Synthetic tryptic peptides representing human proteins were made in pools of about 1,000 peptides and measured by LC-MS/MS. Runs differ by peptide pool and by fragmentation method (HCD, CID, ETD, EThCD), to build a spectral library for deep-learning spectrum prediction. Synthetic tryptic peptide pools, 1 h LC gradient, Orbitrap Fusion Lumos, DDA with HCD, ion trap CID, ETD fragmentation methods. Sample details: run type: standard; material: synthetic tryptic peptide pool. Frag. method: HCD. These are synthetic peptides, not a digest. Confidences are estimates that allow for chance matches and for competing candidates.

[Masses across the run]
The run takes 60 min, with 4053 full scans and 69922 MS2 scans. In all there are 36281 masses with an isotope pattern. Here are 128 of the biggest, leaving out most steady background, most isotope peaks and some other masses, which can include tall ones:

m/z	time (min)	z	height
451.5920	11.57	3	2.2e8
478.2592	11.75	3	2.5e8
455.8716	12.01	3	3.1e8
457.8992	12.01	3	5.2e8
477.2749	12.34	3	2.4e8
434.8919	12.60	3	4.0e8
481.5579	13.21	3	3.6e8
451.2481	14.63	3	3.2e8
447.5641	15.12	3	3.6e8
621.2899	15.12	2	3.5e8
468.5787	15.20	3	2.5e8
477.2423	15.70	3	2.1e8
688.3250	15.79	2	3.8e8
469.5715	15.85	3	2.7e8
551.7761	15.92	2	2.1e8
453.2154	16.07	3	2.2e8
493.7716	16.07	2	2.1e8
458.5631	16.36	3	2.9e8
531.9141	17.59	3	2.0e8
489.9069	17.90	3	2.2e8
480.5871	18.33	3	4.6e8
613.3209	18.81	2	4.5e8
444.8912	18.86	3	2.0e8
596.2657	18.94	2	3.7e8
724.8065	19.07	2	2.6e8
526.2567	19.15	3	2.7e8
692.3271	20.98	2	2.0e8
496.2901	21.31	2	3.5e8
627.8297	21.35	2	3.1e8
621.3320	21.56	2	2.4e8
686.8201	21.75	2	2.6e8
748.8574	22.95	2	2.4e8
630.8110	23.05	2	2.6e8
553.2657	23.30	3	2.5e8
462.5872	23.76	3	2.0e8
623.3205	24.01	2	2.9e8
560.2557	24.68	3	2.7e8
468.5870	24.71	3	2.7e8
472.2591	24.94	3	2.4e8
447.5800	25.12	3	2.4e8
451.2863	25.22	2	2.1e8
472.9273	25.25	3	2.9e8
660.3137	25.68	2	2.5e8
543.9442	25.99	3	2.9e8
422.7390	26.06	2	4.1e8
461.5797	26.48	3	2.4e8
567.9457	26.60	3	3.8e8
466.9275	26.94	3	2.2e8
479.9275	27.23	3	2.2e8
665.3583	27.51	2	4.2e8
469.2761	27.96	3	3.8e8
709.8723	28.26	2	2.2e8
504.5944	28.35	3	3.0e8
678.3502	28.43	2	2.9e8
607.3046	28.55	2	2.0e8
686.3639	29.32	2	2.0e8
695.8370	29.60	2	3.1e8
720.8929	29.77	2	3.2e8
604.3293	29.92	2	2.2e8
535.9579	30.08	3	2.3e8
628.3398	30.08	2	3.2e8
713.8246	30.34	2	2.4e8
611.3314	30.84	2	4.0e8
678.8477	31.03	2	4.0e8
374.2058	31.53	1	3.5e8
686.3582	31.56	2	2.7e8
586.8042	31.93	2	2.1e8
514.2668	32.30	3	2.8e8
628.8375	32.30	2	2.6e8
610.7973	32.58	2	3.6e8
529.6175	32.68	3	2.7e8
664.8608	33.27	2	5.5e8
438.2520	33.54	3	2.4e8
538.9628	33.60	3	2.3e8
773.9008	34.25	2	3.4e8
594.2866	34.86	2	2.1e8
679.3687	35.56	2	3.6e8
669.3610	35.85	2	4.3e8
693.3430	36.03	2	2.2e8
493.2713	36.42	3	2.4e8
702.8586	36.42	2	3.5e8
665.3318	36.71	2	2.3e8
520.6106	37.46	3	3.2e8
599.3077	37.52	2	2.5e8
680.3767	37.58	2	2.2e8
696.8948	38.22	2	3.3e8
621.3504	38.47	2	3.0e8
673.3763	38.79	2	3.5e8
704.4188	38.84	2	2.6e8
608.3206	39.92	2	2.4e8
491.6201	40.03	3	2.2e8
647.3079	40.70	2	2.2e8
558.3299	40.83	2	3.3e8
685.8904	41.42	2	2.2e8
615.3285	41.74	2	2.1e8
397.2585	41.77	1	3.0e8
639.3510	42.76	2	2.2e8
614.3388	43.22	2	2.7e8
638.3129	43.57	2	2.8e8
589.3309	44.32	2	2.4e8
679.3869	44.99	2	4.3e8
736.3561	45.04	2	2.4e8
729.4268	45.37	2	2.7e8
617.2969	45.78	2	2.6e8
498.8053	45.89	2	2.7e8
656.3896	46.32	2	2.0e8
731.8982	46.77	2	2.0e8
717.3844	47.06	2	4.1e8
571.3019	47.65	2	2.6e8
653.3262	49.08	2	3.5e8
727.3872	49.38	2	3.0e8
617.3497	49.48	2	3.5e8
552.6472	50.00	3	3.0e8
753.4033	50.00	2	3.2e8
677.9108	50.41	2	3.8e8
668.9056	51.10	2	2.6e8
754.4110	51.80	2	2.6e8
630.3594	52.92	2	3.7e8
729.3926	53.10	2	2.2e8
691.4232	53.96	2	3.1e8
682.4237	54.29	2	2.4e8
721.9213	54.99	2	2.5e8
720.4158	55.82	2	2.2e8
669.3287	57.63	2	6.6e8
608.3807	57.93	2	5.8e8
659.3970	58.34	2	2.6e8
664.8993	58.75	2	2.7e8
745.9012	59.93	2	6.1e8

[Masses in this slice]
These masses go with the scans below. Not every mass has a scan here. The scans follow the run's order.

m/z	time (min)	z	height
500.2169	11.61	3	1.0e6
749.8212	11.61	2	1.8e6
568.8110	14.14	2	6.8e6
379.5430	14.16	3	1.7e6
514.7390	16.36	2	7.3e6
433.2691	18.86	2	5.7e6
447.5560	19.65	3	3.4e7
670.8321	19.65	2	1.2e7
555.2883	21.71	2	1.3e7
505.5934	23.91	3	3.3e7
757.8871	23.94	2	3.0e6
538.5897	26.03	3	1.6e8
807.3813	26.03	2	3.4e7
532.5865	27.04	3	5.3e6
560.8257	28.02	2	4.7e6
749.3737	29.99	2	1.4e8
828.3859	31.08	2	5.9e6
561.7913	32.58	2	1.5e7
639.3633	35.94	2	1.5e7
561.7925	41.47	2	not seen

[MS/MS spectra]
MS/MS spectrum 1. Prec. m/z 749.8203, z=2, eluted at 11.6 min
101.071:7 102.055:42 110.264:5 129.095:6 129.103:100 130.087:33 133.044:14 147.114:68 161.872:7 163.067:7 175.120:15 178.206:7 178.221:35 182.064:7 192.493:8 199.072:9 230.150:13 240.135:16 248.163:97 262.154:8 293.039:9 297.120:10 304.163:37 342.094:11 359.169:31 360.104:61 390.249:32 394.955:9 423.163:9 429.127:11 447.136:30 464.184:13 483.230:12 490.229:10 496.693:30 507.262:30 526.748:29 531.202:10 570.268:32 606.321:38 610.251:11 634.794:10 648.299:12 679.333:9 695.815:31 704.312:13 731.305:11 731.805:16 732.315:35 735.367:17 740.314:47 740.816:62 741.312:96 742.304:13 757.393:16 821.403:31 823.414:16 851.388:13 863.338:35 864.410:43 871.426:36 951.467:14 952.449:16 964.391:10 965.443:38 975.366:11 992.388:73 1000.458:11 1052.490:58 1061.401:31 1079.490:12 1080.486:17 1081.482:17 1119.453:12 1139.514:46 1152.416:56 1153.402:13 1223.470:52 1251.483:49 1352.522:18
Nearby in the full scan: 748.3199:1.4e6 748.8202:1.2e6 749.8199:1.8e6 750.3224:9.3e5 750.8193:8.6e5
Best candidate: RSDC[+57.0215]ESQEC[+57.0215]VTK
Reliability: very high, 99%
Fragment annotation: immonium Q 101.071 | immonium E 102.055 | y1-18 129.103 | y1-17 130.087 | immonium C(cam) 133.044 | y1 147.114 | y2-18 230.150 | y2 248.163 | b3 359.169 | b7-18^2 423.163 | y4-17 490.229 | b8^2 496.693 | y4 507.262 | precursor-18^2 740.816 | precursor-17^2 741.312 | y7 851.388 | b7 863.338 | a8 964.391 | b8-17 975.366 | b8 992.388 | b9 1152.416 | b9 M+1 1153.402 | b10 1251.483 | b11 1352.522

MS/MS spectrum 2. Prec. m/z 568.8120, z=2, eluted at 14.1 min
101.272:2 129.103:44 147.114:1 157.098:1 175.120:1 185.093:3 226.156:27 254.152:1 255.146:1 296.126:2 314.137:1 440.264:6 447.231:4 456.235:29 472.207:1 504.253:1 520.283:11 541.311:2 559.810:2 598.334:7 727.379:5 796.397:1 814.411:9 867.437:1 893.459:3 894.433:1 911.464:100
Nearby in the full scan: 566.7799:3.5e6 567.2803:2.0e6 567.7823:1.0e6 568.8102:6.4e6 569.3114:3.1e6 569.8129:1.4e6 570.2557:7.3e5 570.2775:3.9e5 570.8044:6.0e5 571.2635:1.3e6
Best candidate: PKPSEGTPAPR
Reliability: very high, 99%
Fragment annotation: int. PS-28 157.098 | y1 175.120 | int. PS 185.093 | b2 226.156 | y2-17 255.146 | int. PSE-18 296.126 | int. PSE 314.137 | y4 440.264 | y9-18^2 447.231 | y9^2 456.235 | int. PSEGT 472.207 | y10^2 520.283 | y5 541.311 | precursor-18^2 559.810 | y6 598.334 | y7 727.379 | y8-18 796.397 | y8 814.411 | y9-18 893.459 | y9-17 894.433 | y9 911.464

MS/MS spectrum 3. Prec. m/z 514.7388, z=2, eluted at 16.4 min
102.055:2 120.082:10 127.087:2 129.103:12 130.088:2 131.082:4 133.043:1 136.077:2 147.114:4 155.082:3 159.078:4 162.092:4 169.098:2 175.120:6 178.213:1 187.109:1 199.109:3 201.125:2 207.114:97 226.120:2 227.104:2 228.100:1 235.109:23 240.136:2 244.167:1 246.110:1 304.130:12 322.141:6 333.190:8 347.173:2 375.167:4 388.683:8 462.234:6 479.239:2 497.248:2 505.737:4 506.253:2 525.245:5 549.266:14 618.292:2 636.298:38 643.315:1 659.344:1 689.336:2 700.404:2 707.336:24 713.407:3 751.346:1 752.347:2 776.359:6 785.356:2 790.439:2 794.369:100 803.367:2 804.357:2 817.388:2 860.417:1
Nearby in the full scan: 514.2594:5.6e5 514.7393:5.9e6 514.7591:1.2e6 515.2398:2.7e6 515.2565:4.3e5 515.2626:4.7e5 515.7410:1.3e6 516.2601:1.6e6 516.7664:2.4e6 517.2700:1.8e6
Best candidate: SFSASSEGTR
Reliability: very high, 99%
Fragment annotation: immonium E 102.055 | immonium F 120.082 | int. SA-28 131.082 | int. SA 159.078 | y1 175.120 | a2 207.114 | int. SAS-18 228.100 | b2 235.109 | int. SAS 246.110 | b3-18 304.130 | b3 322.141 | y3 333.190 | b4-18 375.167 | y8-18^2 388.683 | y4 462.234 | precursor-18^2 505.737 | y5 549.266 | y6-18 618.292 | y6 636.298 | y7 707.336 | y8-18 776.359 | y8 794.369

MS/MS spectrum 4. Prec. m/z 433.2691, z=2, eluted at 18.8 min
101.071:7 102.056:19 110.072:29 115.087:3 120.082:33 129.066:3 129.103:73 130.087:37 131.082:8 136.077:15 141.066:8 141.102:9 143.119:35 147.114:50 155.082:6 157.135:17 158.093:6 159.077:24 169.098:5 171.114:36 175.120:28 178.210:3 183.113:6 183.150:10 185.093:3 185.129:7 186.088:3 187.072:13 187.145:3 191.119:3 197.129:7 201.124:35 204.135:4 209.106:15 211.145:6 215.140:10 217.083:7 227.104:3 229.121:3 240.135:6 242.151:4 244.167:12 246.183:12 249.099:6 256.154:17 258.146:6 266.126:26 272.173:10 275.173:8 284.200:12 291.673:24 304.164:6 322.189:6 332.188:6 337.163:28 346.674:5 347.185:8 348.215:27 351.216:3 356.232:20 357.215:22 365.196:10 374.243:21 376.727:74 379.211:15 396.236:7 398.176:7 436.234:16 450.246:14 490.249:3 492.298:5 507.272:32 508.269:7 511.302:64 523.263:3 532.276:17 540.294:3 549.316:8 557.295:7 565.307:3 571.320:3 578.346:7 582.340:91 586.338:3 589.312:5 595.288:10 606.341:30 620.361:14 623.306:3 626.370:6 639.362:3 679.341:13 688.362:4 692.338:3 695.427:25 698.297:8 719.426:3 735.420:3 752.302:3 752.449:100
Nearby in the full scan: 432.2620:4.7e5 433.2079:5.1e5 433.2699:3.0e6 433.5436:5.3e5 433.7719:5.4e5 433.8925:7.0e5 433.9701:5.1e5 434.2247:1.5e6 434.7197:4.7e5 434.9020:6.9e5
Best candidate: LGLAHQVK
Reliability: very high, 99%
Fragment annotation: immonium Q 101.071 | immonium H 110.072 | y1-18 129.103 | y1-17 130.087 | a2 143.119 | y1 147.114 | int. LA-28 157.135 | b2 171.114 | int. LA 185.129 | int. AH 209.106 | int. GLA 242.151 | y2 246.183 | y4^2 256.154 | int. HQ 266.126 | b3 284.200 | y5^2 291.673 | int. LAH 322.189 | int. AHQ 337.163 | y6^2 348.215 | y3-18 356.232 | y3-17 357.215 | int. HQV 365.196 | y3 374.243 | y7^2 376.727 | int. GLAH 379.211 | int. AHQV 436.234 | int. LAHQ 450.246 | b5 492.298 | y4 511.302 | y5-17 565.307 | y5 582.340 | b6 620.361 | y6 695.427 | b7 719.426 | y7-17 735.420 | y7 752.449

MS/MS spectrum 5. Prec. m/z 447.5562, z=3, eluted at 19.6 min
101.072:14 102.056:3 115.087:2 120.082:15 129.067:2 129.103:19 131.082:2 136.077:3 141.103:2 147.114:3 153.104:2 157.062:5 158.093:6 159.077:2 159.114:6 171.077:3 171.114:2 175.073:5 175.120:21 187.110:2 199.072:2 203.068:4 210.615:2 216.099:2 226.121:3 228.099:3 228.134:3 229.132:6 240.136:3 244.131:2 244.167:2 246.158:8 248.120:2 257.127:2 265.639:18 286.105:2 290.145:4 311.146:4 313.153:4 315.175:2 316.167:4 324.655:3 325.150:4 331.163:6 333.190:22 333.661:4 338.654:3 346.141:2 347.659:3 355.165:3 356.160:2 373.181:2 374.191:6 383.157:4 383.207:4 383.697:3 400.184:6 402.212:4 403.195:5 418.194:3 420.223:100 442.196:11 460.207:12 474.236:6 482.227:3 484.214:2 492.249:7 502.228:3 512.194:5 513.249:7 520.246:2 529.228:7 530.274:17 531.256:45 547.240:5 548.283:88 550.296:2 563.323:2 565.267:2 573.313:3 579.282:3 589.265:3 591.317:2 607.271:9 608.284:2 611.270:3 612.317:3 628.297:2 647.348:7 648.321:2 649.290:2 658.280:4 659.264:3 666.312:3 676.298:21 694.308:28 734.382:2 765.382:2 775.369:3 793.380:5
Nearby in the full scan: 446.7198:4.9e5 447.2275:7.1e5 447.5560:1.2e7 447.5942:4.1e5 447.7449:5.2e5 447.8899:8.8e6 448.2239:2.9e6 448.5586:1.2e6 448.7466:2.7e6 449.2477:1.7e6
Best candidate: SDKEFSVQSSAR
Reliability: very high, 99%
Fragment annotation: immonium Q 101.072 | immonium E 102.056 | immonium F 120.082 | int. SA-28 131.082 | y1-17 158.093 | int. SA 159.077 | int. SV-28 159.114 | a2 175.073 | y1 175.120 | int. SV 187.110 | b2 203.068 | y4^2 210.615 | int. QS 216.099 | int. VQ 228.134 | y2-17 229.132 | int. DK 244.131 | y2 246.158 | y5-18^2 265.639 | b3-18 313.153 | y3-18 315.175 | y3-17 316.167 | b3 331.163 | y3 333.190 | b6-18^2 338.654 | b6^2 347.659 | int. DKE-18 355.165 | int. DKE 373.181 | y4-18 402.212 | y4-17 403.195 | y4 420.223 | b4-18 442.196 | b4 460.207 | int. KEFS 492.249 | int. DKEF 520.246 | y5-18 530.274 | y5-17 531.256 | y5 548.283 | a5 579.282 | b5-18 589.265 | b5 607.271 | b5 M+1 608.284 | y6 647.348 | a6 666.312 | b6-18 676.298 | b6 694.308 | y7 734.382 | a7 765.382 | b7-18 775.369 | b7 793.380

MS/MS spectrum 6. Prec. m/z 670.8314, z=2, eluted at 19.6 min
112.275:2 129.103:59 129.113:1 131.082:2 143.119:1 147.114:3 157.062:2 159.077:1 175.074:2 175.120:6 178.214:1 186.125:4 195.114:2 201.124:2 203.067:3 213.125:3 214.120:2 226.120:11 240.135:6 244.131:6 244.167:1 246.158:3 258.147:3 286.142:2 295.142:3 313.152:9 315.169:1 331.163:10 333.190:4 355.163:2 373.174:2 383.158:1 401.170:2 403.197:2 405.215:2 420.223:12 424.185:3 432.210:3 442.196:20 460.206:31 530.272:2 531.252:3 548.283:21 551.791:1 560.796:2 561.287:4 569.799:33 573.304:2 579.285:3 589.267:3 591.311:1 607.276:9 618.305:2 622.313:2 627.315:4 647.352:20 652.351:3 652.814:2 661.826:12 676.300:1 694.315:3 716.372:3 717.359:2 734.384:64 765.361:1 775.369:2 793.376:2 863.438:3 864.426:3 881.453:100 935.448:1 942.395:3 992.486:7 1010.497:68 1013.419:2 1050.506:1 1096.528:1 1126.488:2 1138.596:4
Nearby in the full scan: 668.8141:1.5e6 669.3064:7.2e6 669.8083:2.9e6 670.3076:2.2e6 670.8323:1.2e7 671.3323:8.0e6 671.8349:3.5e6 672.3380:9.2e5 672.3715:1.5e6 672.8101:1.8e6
Same neutral mass as scan 5, at another charge and at about the same time. Shared peaks include scan 5's b7, y1, y2, y3, y4, y5, y6 and y7.
Best candidate: SDKEFSVQSSAR
Reliability: very high, 99%
Fragment annotation: immonium R 129.113 | int. SA-28 131.082 | int. SA 159.077 | a2 175.074 | y1 175.120 | b2 203.067 | int. KE-18 240.135 | int. DK 244.131 | y2 246.158 | int. KE 258.147 | b3-18 313.152 | int. SVQ 315.169 | b3 331.163 | y3 333.190 | int. DKE-18 355.163 | int. DKE 373.174 | y4-17 403.197 | int. KEF 405.215 | y4 420.223 | a4 432.210 | b4-18 442.196 | b4 460.206 | y5-18 530.272 | y5-17 531.252 | y5 548.283 | y10-18^2 560.796 | y10-17^2 561.287 | y10^2 569.799 | a5 579.285 | b5-18 589.267 | b5 607.276 | y11-18^2 618.305 | y11^2 627.315 | y6 647.352 | precursor-18^2 661.826 | b6-18 676.300 | b6 694.315 | y7-18 716.372 | y7-17 717.359 | y7 734.384 | b7-18 775.369 | b7 793.376 | y8-18 863.438 | y8-17 864.426 | y8 881.453 | y9-18 992.486 | y9 1010.497 | y10 1138.596

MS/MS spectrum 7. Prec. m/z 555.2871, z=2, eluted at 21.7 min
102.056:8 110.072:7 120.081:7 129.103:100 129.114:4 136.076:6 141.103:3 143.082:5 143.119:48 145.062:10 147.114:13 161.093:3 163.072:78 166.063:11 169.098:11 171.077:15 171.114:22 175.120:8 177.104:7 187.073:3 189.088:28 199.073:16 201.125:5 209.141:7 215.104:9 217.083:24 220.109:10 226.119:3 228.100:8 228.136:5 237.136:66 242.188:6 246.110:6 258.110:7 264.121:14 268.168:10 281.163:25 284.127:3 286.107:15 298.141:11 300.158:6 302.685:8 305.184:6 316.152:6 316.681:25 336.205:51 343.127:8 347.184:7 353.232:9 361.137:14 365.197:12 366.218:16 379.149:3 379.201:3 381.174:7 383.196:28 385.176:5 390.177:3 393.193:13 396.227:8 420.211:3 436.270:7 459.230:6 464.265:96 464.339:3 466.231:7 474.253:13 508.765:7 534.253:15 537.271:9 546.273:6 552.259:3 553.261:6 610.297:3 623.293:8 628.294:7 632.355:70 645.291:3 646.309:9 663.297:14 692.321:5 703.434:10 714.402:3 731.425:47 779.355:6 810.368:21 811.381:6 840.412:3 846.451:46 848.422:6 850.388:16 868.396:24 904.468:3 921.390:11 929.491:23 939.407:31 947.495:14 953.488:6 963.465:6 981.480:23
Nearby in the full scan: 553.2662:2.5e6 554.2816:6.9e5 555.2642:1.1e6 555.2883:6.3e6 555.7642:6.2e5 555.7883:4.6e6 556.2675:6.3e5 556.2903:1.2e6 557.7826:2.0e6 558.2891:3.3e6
Best candidate: VHVQPAVDTSG
Reliability: very high, 99%
Fragment annotation: immonium H 110.072 | int. PA-28 141.103 | int. AV-28 143.119 | y2-18 145.062 | int. TS-28 161.093 | y2 163.072 | int. PA 169.098 | int. TS-18 171.077 | int. AV 171.114 | int. TS 189.088 | int. DT-18 199.073 | a2 209.141 | int. VD 215.104 | int. DT 217.083 | int. QP 226.119 | int. VQ 228.136 | b2 237.136 | y3-18 246.110 | y3 264.121 | int. PAV 268.168 | b5^2 281.163 | int. VDT-18 298.141 | int. VDT 316.152 | b6^2 316.681 | b3 336.205 | y4-18 361.137 | int. HVQ 365.197 | b7^2 366.218 | y4 379.149 | int. PAVD 383.196 | int. VQPA 396.227 | a4 436.270 | b4 464.265 | b9^2 474.253 | b10-18^2 508.765 | y7-18 628.294 | b6 632.355 | y7 646.309 | a7 703.434 | b7-17 714.402 | b7 731.425 | b8 846.451 | b9-18 929.491 | b9 947.495

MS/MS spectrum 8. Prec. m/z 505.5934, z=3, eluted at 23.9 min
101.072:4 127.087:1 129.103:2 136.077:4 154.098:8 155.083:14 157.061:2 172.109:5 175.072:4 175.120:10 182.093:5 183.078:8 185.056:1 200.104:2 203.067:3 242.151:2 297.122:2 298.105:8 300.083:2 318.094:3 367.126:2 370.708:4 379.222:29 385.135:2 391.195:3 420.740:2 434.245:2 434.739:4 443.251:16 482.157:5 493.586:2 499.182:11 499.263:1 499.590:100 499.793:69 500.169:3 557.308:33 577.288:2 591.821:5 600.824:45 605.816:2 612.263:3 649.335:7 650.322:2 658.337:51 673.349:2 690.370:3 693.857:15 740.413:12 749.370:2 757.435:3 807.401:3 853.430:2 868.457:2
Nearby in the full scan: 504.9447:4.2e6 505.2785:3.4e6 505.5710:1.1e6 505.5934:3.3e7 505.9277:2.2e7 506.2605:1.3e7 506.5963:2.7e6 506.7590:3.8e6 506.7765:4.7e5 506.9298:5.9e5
Best candidate: QADSDLQPLRSER
Reliability: very high, 99%
Fragment annotation: a1 101.072 | a2 172.109 | int. DS-28 175.072 | y1 175.120 | b2-18 182.093 | b2-17 183.078 | int. DS-18 185.056 | b2 200.104 | int. DS 203.067 | int. LQ 242.151 | b3-18 297.122 | b3-17 298.105 | int. DSD-18 300.083 | int. DSD 318.094 | y6-17^2 370.708 | y6^2 379.222 | b4-17 385.135 | y3 391.195 | y7-18^2 434.245 | y7-17^2 434.739 | y7^2 443.251 | b5-18 499.182 | precursor-18^3 499.590 | y8^2 499.793 | b5-17 500.169 | y9^2 557.308 | y10-18^2 591.821 | y10^2 600.824 | b6-18 612.263 | y11-18^2 649.335 | y11^2 658.337 | y12^2 693.857 | y6-17 740.413 | y6 757.435

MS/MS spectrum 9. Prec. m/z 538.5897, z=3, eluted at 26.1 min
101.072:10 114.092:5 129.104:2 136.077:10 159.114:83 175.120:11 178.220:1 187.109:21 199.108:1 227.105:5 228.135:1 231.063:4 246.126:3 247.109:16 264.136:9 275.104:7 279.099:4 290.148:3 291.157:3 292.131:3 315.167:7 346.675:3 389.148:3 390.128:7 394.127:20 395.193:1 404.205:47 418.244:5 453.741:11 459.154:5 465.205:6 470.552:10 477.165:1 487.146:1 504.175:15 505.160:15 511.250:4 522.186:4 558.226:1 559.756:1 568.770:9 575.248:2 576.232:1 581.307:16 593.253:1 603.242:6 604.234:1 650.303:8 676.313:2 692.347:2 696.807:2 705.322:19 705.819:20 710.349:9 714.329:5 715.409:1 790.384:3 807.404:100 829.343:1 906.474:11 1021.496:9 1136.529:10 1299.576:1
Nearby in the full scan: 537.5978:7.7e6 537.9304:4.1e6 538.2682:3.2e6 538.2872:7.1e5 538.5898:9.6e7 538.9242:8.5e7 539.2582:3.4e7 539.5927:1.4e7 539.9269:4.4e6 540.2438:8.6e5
Best candidate: SVQYDDVPEYKDR
Reliability: very high, 99%
Fragment annotation: immonium Q 101.072 | immonium Y 136.077 | a2 159.114 | y1 175.120 | b2 187.109 | int. PE-28 199.108 | int. PE 227.105 | int. VQ 228.135 | int. DD 231.063 | int. QY-28 264.136 | int. YD 279.099 | y2 290.148 | y4^2 291.157 | int. QY 292.131 | b3 315.167 | y5-18^2 346.675 | int. YDD 394.127 | y6^2 404.205 | y3 418.244 | y7^2 453.741 | y8^2 511.250 | int. QYDD 522.186 | y9-18^2 559.756 | y9^2 568.770 | b5-18 575.248 | b5-17 576.232 | y4 581.307 | b5 593.253 | y10^2 650.303 | y5-18 692.347 | y11-18^2 705.322 | y11-17^2 705.819 | y5 710.349 | y11^2 714.329 | y6-17 790.384 | y6 807.404 | y7 906.474 | y8 1021.496 | y9 1136.529 | y10 1299.576

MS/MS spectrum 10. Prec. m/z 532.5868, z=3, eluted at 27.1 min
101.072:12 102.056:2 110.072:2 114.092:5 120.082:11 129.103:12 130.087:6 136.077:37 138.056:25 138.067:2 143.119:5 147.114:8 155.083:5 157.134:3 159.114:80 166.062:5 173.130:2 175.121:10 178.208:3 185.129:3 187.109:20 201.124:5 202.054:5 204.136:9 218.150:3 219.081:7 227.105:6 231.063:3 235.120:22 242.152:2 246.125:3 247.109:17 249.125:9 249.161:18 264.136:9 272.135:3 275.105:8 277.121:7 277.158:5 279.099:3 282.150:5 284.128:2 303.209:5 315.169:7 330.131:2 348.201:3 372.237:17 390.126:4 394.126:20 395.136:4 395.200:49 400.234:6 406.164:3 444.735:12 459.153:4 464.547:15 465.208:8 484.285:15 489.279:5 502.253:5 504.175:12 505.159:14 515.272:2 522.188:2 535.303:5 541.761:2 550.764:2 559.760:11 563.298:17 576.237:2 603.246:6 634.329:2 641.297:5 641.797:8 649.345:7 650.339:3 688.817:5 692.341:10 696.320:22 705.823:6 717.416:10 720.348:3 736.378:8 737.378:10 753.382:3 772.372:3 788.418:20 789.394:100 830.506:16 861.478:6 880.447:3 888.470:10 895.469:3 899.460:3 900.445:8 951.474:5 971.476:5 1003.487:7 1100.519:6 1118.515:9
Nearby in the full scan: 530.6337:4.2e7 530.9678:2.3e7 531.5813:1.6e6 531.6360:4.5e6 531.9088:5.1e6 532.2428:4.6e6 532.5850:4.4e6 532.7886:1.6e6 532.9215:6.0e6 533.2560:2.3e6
Against scan 9, this peptide measures about 18.01 Da lighter. Shared peaks include scan 9's b2, b3 and y1. Moved by the same mass, divided by the ion's charge: that scan's y2 to 272.135, y3 to 400.234, y4 to 563.298, y4^2 to 282.150, y5 to 692.341.
Best candidate: SVQYDDVPEYKD[-18.0106]R
Reliability: high, 90%
Fragment annotation: immonium Q 101.072 | immonium E 102.056 | immonium Y 136.077 | a2 159.114 | y1 175.121 | b2 187.109 | int. PE 227.105 | int. DD 231.063 | y2 272.135 | int. YD 279.099 | y4^2 282.150 | b3 315.169 | int. DDV 330.131 | int. YDD 394.126 | int. YDD M+1 395.136 | y6^2 395.200 | y3 400.234 | y7^2 444.735 | y8^2 502.253 | int. QYDD 522.188 | y9-18^2 550.764 | y9^2 559.760 | y4 563.298 | b5-17 576.237 | y10^2 641.297 | y10^2 M+1 641.797 | y5 692.341 | y11-18^2 696.320 | y6-17 772.372 | y6 789.394 | y7 888.470 | y8 1003.487 | y9-18 1100.519 | y9 1118.515

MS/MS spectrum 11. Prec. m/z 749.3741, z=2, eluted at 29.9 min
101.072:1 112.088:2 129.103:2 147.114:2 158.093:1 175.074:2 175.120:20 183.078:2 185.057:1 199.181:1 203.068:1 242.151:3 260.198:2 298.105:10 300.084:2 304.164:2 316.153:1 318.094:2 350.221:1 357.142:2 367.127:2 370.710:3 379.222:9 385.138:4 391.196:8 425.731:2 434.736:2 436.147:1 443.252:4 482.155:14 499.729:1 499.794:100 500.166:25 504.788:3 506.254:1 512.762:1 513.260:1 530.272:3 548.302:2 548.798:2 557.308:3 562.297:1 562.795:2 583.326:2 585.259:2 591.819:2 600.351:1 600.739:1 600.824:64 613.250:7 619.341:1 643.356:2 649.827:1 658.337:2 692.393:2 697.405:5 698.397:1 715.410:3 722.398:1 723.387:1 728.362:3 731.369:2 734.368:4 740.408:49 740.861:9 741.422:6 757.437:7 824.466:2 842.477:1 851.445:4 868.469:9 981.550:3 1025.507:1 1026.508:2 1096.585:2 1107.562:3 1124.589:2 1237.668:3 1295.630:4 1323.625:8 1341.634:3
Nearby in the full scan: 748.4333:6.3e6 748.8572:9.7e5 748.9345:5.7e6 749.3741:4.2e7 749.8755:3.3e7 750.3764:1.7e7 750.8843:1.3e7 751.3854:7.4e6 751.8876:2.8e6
Compared with scan 8, the neutral mass is about 17.02 Da lighter. Shared peaks include scan 8's y3, y6, y6^2, y7^2, y8^2, y9^2, y10^2 and y11^2. Moved by the same mass: scan 8's b2 to 183.078.
Best candidate: [-17.0265]-QADSDLQPLRSER
Reliability: very high, 99%
Fragment annotation: immonium Q 101.072 | immonium R-17 112.088 | y1-17 158.093 | int. DS-28 175.074 | y1 175.120 | b2 183.078 | int. DS-18 185.057 | int. DS 203.068 | int. LQ 242.151 | b3 298.105 | int. DSD-18 300.084 | y2 304.164 | int. SDL 316.153 | int. DSD 318.094 | a4 357.142 | b4-18 367.127 | y6-17^2 370.710 | y6^2 379.222 | b4 385.138 | y3 391.196 | y7-17^2 434.736 | y7^2 443.252 | b5-18 482.155 | y8^2 499.794 | b5 500.166 | y4-17 530.272 | y9-18^2 548.302 | y9-17^2 548.798 | y9^2 557.308 | int. PLRSE 583.326 | a6 585.259 | y10-18^2 591.819 | y10^2 600.824 | b6 613.250 | y5-17 643.356 | y11-17^2 649.827 | y11^2 658.337 | y6-17 740.408 | precursor-17^2 740.861 | y6-17 M+1 741.422 | y6 757.437 | y7-17 868.469 | y8-17 981.550 | y9-17 1096.585 | a12 1295.630 | b12 1323.625

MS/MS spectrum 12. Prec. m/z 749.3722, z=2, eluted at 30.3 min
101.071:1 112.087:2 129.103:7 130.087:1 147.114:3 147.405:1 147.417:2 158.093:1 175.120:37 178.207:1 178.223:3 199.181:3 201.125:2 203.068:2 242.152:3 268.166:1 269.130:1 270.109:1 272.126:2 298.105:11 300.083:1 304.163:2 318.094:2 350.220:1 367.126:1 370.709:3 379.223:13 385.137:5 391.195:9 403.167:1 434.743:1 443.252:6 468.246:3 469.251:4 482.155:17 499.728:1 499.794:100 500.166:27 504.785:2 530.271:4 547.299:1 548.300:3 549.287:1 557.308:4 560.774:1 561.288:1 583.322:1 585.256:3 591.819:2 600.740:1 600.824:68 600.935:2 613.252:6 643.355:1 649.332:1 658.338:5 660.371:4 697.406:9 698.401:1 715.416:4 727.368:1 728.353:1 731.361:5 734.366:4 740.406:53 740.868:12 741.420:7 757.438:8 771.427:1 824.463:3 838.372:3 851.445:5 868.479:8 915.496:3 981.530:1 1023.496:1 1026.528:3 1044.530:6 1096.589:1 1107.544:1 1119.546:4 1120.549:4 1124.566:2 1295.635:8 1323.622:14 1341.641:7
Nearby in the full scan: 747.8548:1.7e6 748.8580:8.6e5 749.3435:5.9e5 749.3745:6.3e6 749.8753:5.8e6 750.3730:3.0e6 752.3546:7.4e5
Same precursor as scan 11 and at about the same time. The peaks in common include that scan's y3, y6, y6^2, y7^2, y8^2, y9^2, y10^2 and y11^2.
Best candidate: [-17.0265]-QADSDLQPLRSER
Reliability: very high, 99%
Fragment annotation: immonium Q 101.071 | immonium R-17 112.087 | y1-17 158.093 | y1 175.120 | int. DS 203.068 | int. LQ 242.152 | a3 270.109 | b3 298.105 | int. DSD-18 300.083 | y2 304.163 | int. DSD 318.094 | b4-18 367.126 | y6-17^2 370.709 | y6^2 379.223 | b4 385.137 | y3 391.195 | y7-17^2 434.743 | y7^2 443.252 | b5-18 482.155 | y8^2 499.794 | b5 500.166 | y4-17 530.271 | y4 547.299 | y9-18^2 548.300 | y9^2 557.308 | int. PLRSE 583.322 | a6 585.256 | y10-18^2 591.819 | y10^2 600.824 | b6 613.252 | y5-17 643.355 | y11-18^2 649.332 | y11^2 658.338 | y6-17 740.406 | precursor-17^2 740.868 | y6-17 M+1 741.420 | y6 757.438 | b8 838.372 | y9-17 1096.589 | b10 1107.544 | a12 1295.635 | b12 1323.622

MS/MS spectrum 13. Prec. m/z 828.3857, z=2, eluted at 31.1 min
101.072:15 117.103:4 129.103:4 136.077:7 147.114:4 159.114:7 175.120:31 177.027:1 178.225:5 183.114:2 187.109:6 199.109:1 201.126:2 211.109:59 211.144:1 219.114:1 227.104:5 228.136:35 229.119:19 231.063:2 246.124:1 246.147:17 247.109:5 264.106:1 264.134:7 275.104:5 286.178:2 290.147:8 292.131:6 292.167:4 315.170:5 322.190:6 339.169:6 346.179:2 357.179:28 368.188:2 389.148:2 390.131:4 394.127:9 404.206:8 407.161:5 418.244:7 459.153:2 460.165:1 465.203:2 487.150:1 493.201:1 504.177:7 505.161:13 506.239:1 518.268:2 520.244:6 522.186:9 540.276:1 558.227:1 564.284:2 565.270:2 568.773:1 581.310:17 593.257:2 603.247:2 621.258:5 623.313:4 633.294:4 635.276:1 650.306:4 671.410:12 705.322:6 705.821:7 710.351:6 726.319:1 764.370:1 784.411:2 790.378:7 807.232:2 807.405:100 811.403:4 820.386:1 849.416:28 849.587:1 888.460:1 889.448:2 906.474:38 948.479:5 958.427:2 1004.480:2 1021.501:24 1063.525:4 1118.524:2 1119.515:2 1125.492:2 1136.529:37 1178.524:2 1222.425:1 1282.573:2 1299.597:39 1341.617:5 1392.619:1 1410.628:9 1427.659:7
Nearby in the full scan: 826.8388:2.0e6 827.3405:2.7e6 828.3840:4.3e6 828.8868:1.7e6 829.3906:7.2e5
Against scan 9, this peptide measures about 42.01 Da heavier. Recurring here: that scan's y6, y6^2, y7, y8, y9, y9^2, y10 and y10^2. Moved by the same mass: that scan's b2 to 229.119, b3 to 357.179, b5 to 635.276.
Best candidate: [+42.0106]-SVQYDDVPEYKDR
Reliability: high, 90%
Fragment annotation: immonium Q 101.072 | immonium Y 136.077 | y1 175.120 | int. PE-28 199.109 | a2 201.126 | b2-18 211.109 | int. PE 227.104 | int. VQ 228.136 | b2 229.119 | int. DD 231.063 | int. QY-28 264.134 | y2 290.147 | int. QY 292.131 | int. YK 292.167 | b3-18 339.169 | b3 357.179 | int. YDD 394.127 | y6^2 404.206 | int. QYD 407.161 | y3 418.244 | int. YDDV 493.201 | int. PEYK 518.268 | b4 520.244 | int. QYDD 522.186 | y4-17 564.284 | y9^2 568.773 | y4 581.310 | int. PEYKD 633.294 | b5 635.276 | y10^2 650.306 | y11-18^2 705.322 | y11-17^2 705.821 | y5 710.351 | y6-17 790.378 | y6 807.405 | y7-18 888.460 | y7-17 889.448 | y7 906.474 | y8-17 1004.480 | y8 1021.501 | y9-18 1118.524 | y9-18 M+1 1119.515 | y9 1136.529 | y10-17 1282.573 | y10 1299.597 | y11-17 1410.628 | y11 1427.659

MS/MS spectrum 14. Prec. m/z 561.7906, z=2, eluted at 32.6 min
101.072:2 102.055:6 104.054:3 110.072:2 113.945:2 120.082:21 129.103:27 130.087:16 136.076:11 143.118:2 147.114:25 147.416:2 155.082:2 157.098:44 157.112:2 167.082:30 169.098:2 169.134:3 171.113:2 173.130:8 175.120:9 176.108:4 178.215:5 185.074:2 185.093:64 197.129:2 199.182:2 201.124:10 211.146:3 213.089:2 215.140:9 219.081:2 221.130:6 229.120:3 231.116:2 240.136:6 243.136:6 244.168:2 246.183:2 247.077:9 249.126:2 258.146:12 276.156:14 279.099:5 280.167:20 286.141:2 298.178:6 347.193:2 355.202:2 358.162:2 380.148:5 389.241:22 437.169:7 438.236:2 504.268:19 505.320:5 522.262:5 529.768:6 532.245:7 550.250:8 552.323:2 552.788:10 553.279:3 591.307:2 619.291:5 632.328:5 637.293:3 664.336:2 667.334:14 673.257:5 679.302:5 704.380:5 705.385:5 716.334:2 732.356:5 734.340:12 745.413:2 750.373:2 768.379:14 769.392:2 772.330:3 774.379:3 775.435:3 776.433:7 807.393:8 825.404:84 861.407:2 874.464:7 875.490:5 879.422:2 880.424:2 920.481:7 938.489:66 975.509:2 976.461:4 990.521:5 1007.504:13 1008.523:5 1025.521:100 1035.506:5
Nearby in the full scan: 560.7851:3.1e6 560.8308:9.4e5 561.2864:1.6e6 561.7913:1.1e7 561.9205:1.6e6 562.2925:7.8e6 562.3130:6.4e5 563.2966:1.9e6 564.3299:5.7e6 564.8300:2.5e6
Best candidate: PSLGTYDLEK
Reliability: very high, 99%
Fragment annotation: immonium E 102.055 | y1-18 129.103 | y1-17 130.087 | immonium Y 136.076 | int. LG-28 143.118 | y1 147.114 | a2 157.098 | b2-18 167.082 | int. LG 171.113 | int. SL-28 173.130 | b2 185.093 | int. SL 201.124 | int. LE-28 215.140 | int. DL 229.120 | int. LE 243.136 | y2-18 258.146 | y2 276.156 | int. YD 279.099 | b3-18 280.167 | b3 298.178 | b4 355.202 | int. DLE 358.162 | int. TYD 380.148 | y3 389.241 | int. GTYD 437.169 | b5-18 438.236 | y4 504.268 | precursor-18^2 552.788 | precursor-17^2 553.279 | y5 667.334 | b7-18 716.334 | b7 734.340 | y6-18 750.373 | y6 768.379 | y6 M+1 769.392 | y7-18 807.393 | y7 825.404 | y8-18 920.481 | y8 938.489 | b9 976.461 | y9-18 1007.504 | y9-18 M+1 1008.523 | y9 1025.521

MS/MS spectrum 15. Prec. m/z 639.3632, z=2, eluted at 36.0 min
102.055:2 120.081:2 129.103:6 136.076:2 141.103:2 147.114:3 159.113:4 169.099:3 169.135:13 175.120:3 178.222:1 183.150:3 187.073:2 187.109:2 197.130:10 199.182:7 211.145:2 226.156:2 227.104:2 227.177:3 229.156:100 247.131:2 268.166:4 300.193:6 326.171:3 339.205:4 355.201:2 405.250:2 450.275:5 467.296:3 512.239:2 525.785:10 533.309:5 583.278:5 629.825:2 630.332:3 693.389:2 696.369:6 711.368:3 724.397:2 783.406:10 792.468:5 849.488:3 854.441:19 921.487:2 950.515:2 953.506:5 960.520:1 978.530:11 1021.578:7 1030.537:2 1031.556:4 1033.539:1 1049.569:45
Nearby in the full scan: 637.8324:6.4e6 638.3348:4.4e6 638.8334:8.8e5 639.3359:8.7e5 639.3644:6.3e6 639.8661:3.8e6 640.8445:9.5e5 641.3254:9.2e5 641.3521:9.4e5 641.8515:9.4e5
Best candidate: KPLQPEVGEAPL
Reliability: very high, 99%
Fragment annotation: immonium E 102.055 | int. AP-28 141.103 | int. AP 169.099 | int. GE 187.073 | y2-18 211.145 | b2 226.156 | int. PE 227.104 | y2 229.156 | y3 300.193 | int. PEV 326.171 | int. PLQ 339.205 | b4-17 450.275 | b4 467.296 | int. PEVGE 512.239 | int. PEVGEA 583.278 | b7 792.468 | b8 849.488 | b9-18 960.520 | b9 978.530 | a10 1021.578 | b10-18 1031.556 | b10 1049.569

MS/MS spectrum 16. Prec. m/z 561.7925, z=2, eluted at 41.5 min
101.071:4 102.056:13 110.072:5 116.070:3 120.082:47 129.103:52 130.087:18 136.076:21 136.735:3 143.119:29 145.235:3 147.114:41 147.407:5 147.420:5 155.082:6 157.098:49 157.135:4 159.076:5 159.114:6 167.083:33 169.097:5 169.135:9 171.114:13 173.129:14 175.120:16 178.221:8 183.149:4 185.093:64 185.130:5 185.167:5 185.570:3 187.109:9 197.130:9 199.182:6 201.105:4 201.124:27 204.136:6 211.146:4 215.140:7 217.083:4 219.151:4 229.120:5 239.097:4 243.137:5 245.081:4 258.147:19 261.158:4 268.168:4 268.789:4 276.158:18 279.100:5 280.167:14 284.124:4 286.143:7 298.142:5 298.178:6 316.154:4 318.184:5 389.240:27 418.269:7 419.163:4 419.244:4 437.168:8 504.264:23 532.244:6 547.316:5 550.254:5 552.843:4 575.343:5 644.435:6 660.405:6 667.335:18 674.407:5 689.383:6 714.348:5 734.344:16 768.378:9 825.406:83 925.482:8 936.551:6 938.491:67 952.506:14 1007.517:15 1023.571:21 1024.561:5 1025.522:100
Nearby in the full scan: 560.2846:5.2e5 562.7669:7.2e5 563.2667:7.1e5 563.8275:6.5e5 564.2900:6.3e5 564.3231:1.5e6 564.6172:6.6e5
The same precursor as scan 14, but 9 min later. Recurring here: that scan's y2, y3, y4, y5, y6, y7, y8 and y9.
Best candidate: PSLGTYDLEK
Reliability: very high, 99%
Fragment annotation: immonium E 102.056 | y1-18 129.103 | y1-17 130.087 | immonium Y 136.076 | int. LG-28 143.119 | y1 147.114 | a2 157.098 | int. GT 159.076 | b2-18 167.083 | int. LG 171.114 | int. SL-28 173.129 | b2 185.093 | int. SL 201.124 | int. LE-28 215.140 | int. DL 229.120 | int. LE 243.137 | y2-18 258.147 | y2 276.158 | int. YD 279.100 | b3-18 280.167 | b3 298.178 | y3 389.240 | int. GTYD 437.168 | y4 504.264 | y5 667.335 | b7 734.344 | y6 768.378 | y7 825.406 | y8 938.491 | y9-18 1007.517 | y9 1025.522

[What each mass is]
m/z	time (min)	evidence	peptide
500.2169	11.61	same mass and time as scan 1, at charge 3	RSDC[+57.0215]ESQEC[+57.0215]VTK
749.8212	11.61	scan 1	RSDC[+57.0215]ESQEC[+57.0215]VTK
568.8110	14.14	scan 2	PKPSEGTPAPR
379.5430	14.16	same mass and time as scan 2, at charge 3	PKPSEGTPAPR
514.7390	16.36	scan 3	SFSASSEGTR
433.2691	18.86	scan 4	LGLAHQVK
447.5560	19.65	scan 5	SDKEFSVQSSAR
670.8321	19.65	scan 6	SDKEFSVQSSAR
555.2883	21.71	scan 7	VHVQPAVDTSG
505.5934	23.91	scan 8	QADSDLQPLRSER
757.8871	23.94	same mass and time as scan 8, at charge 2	QADSDLQPLRSER
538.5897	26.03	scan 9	SVQYDDVPEYKDR
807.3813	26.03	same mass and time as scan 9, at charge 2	SVQYDDVPEYKDR
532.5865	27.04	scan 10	SVQYDDVPEYKD[-18.0106]R
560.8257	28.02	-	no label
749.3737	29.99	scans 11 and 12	[-17.0265]-QADSDLQPLRSER
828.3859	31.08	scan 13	[+42.0106]-SVQYDDVPEYKDR
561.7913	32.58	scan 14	PSLGTYDLEK
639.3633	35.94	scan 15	KPLQPEVGEAPL
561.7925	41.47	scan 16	PSLGTYDLEK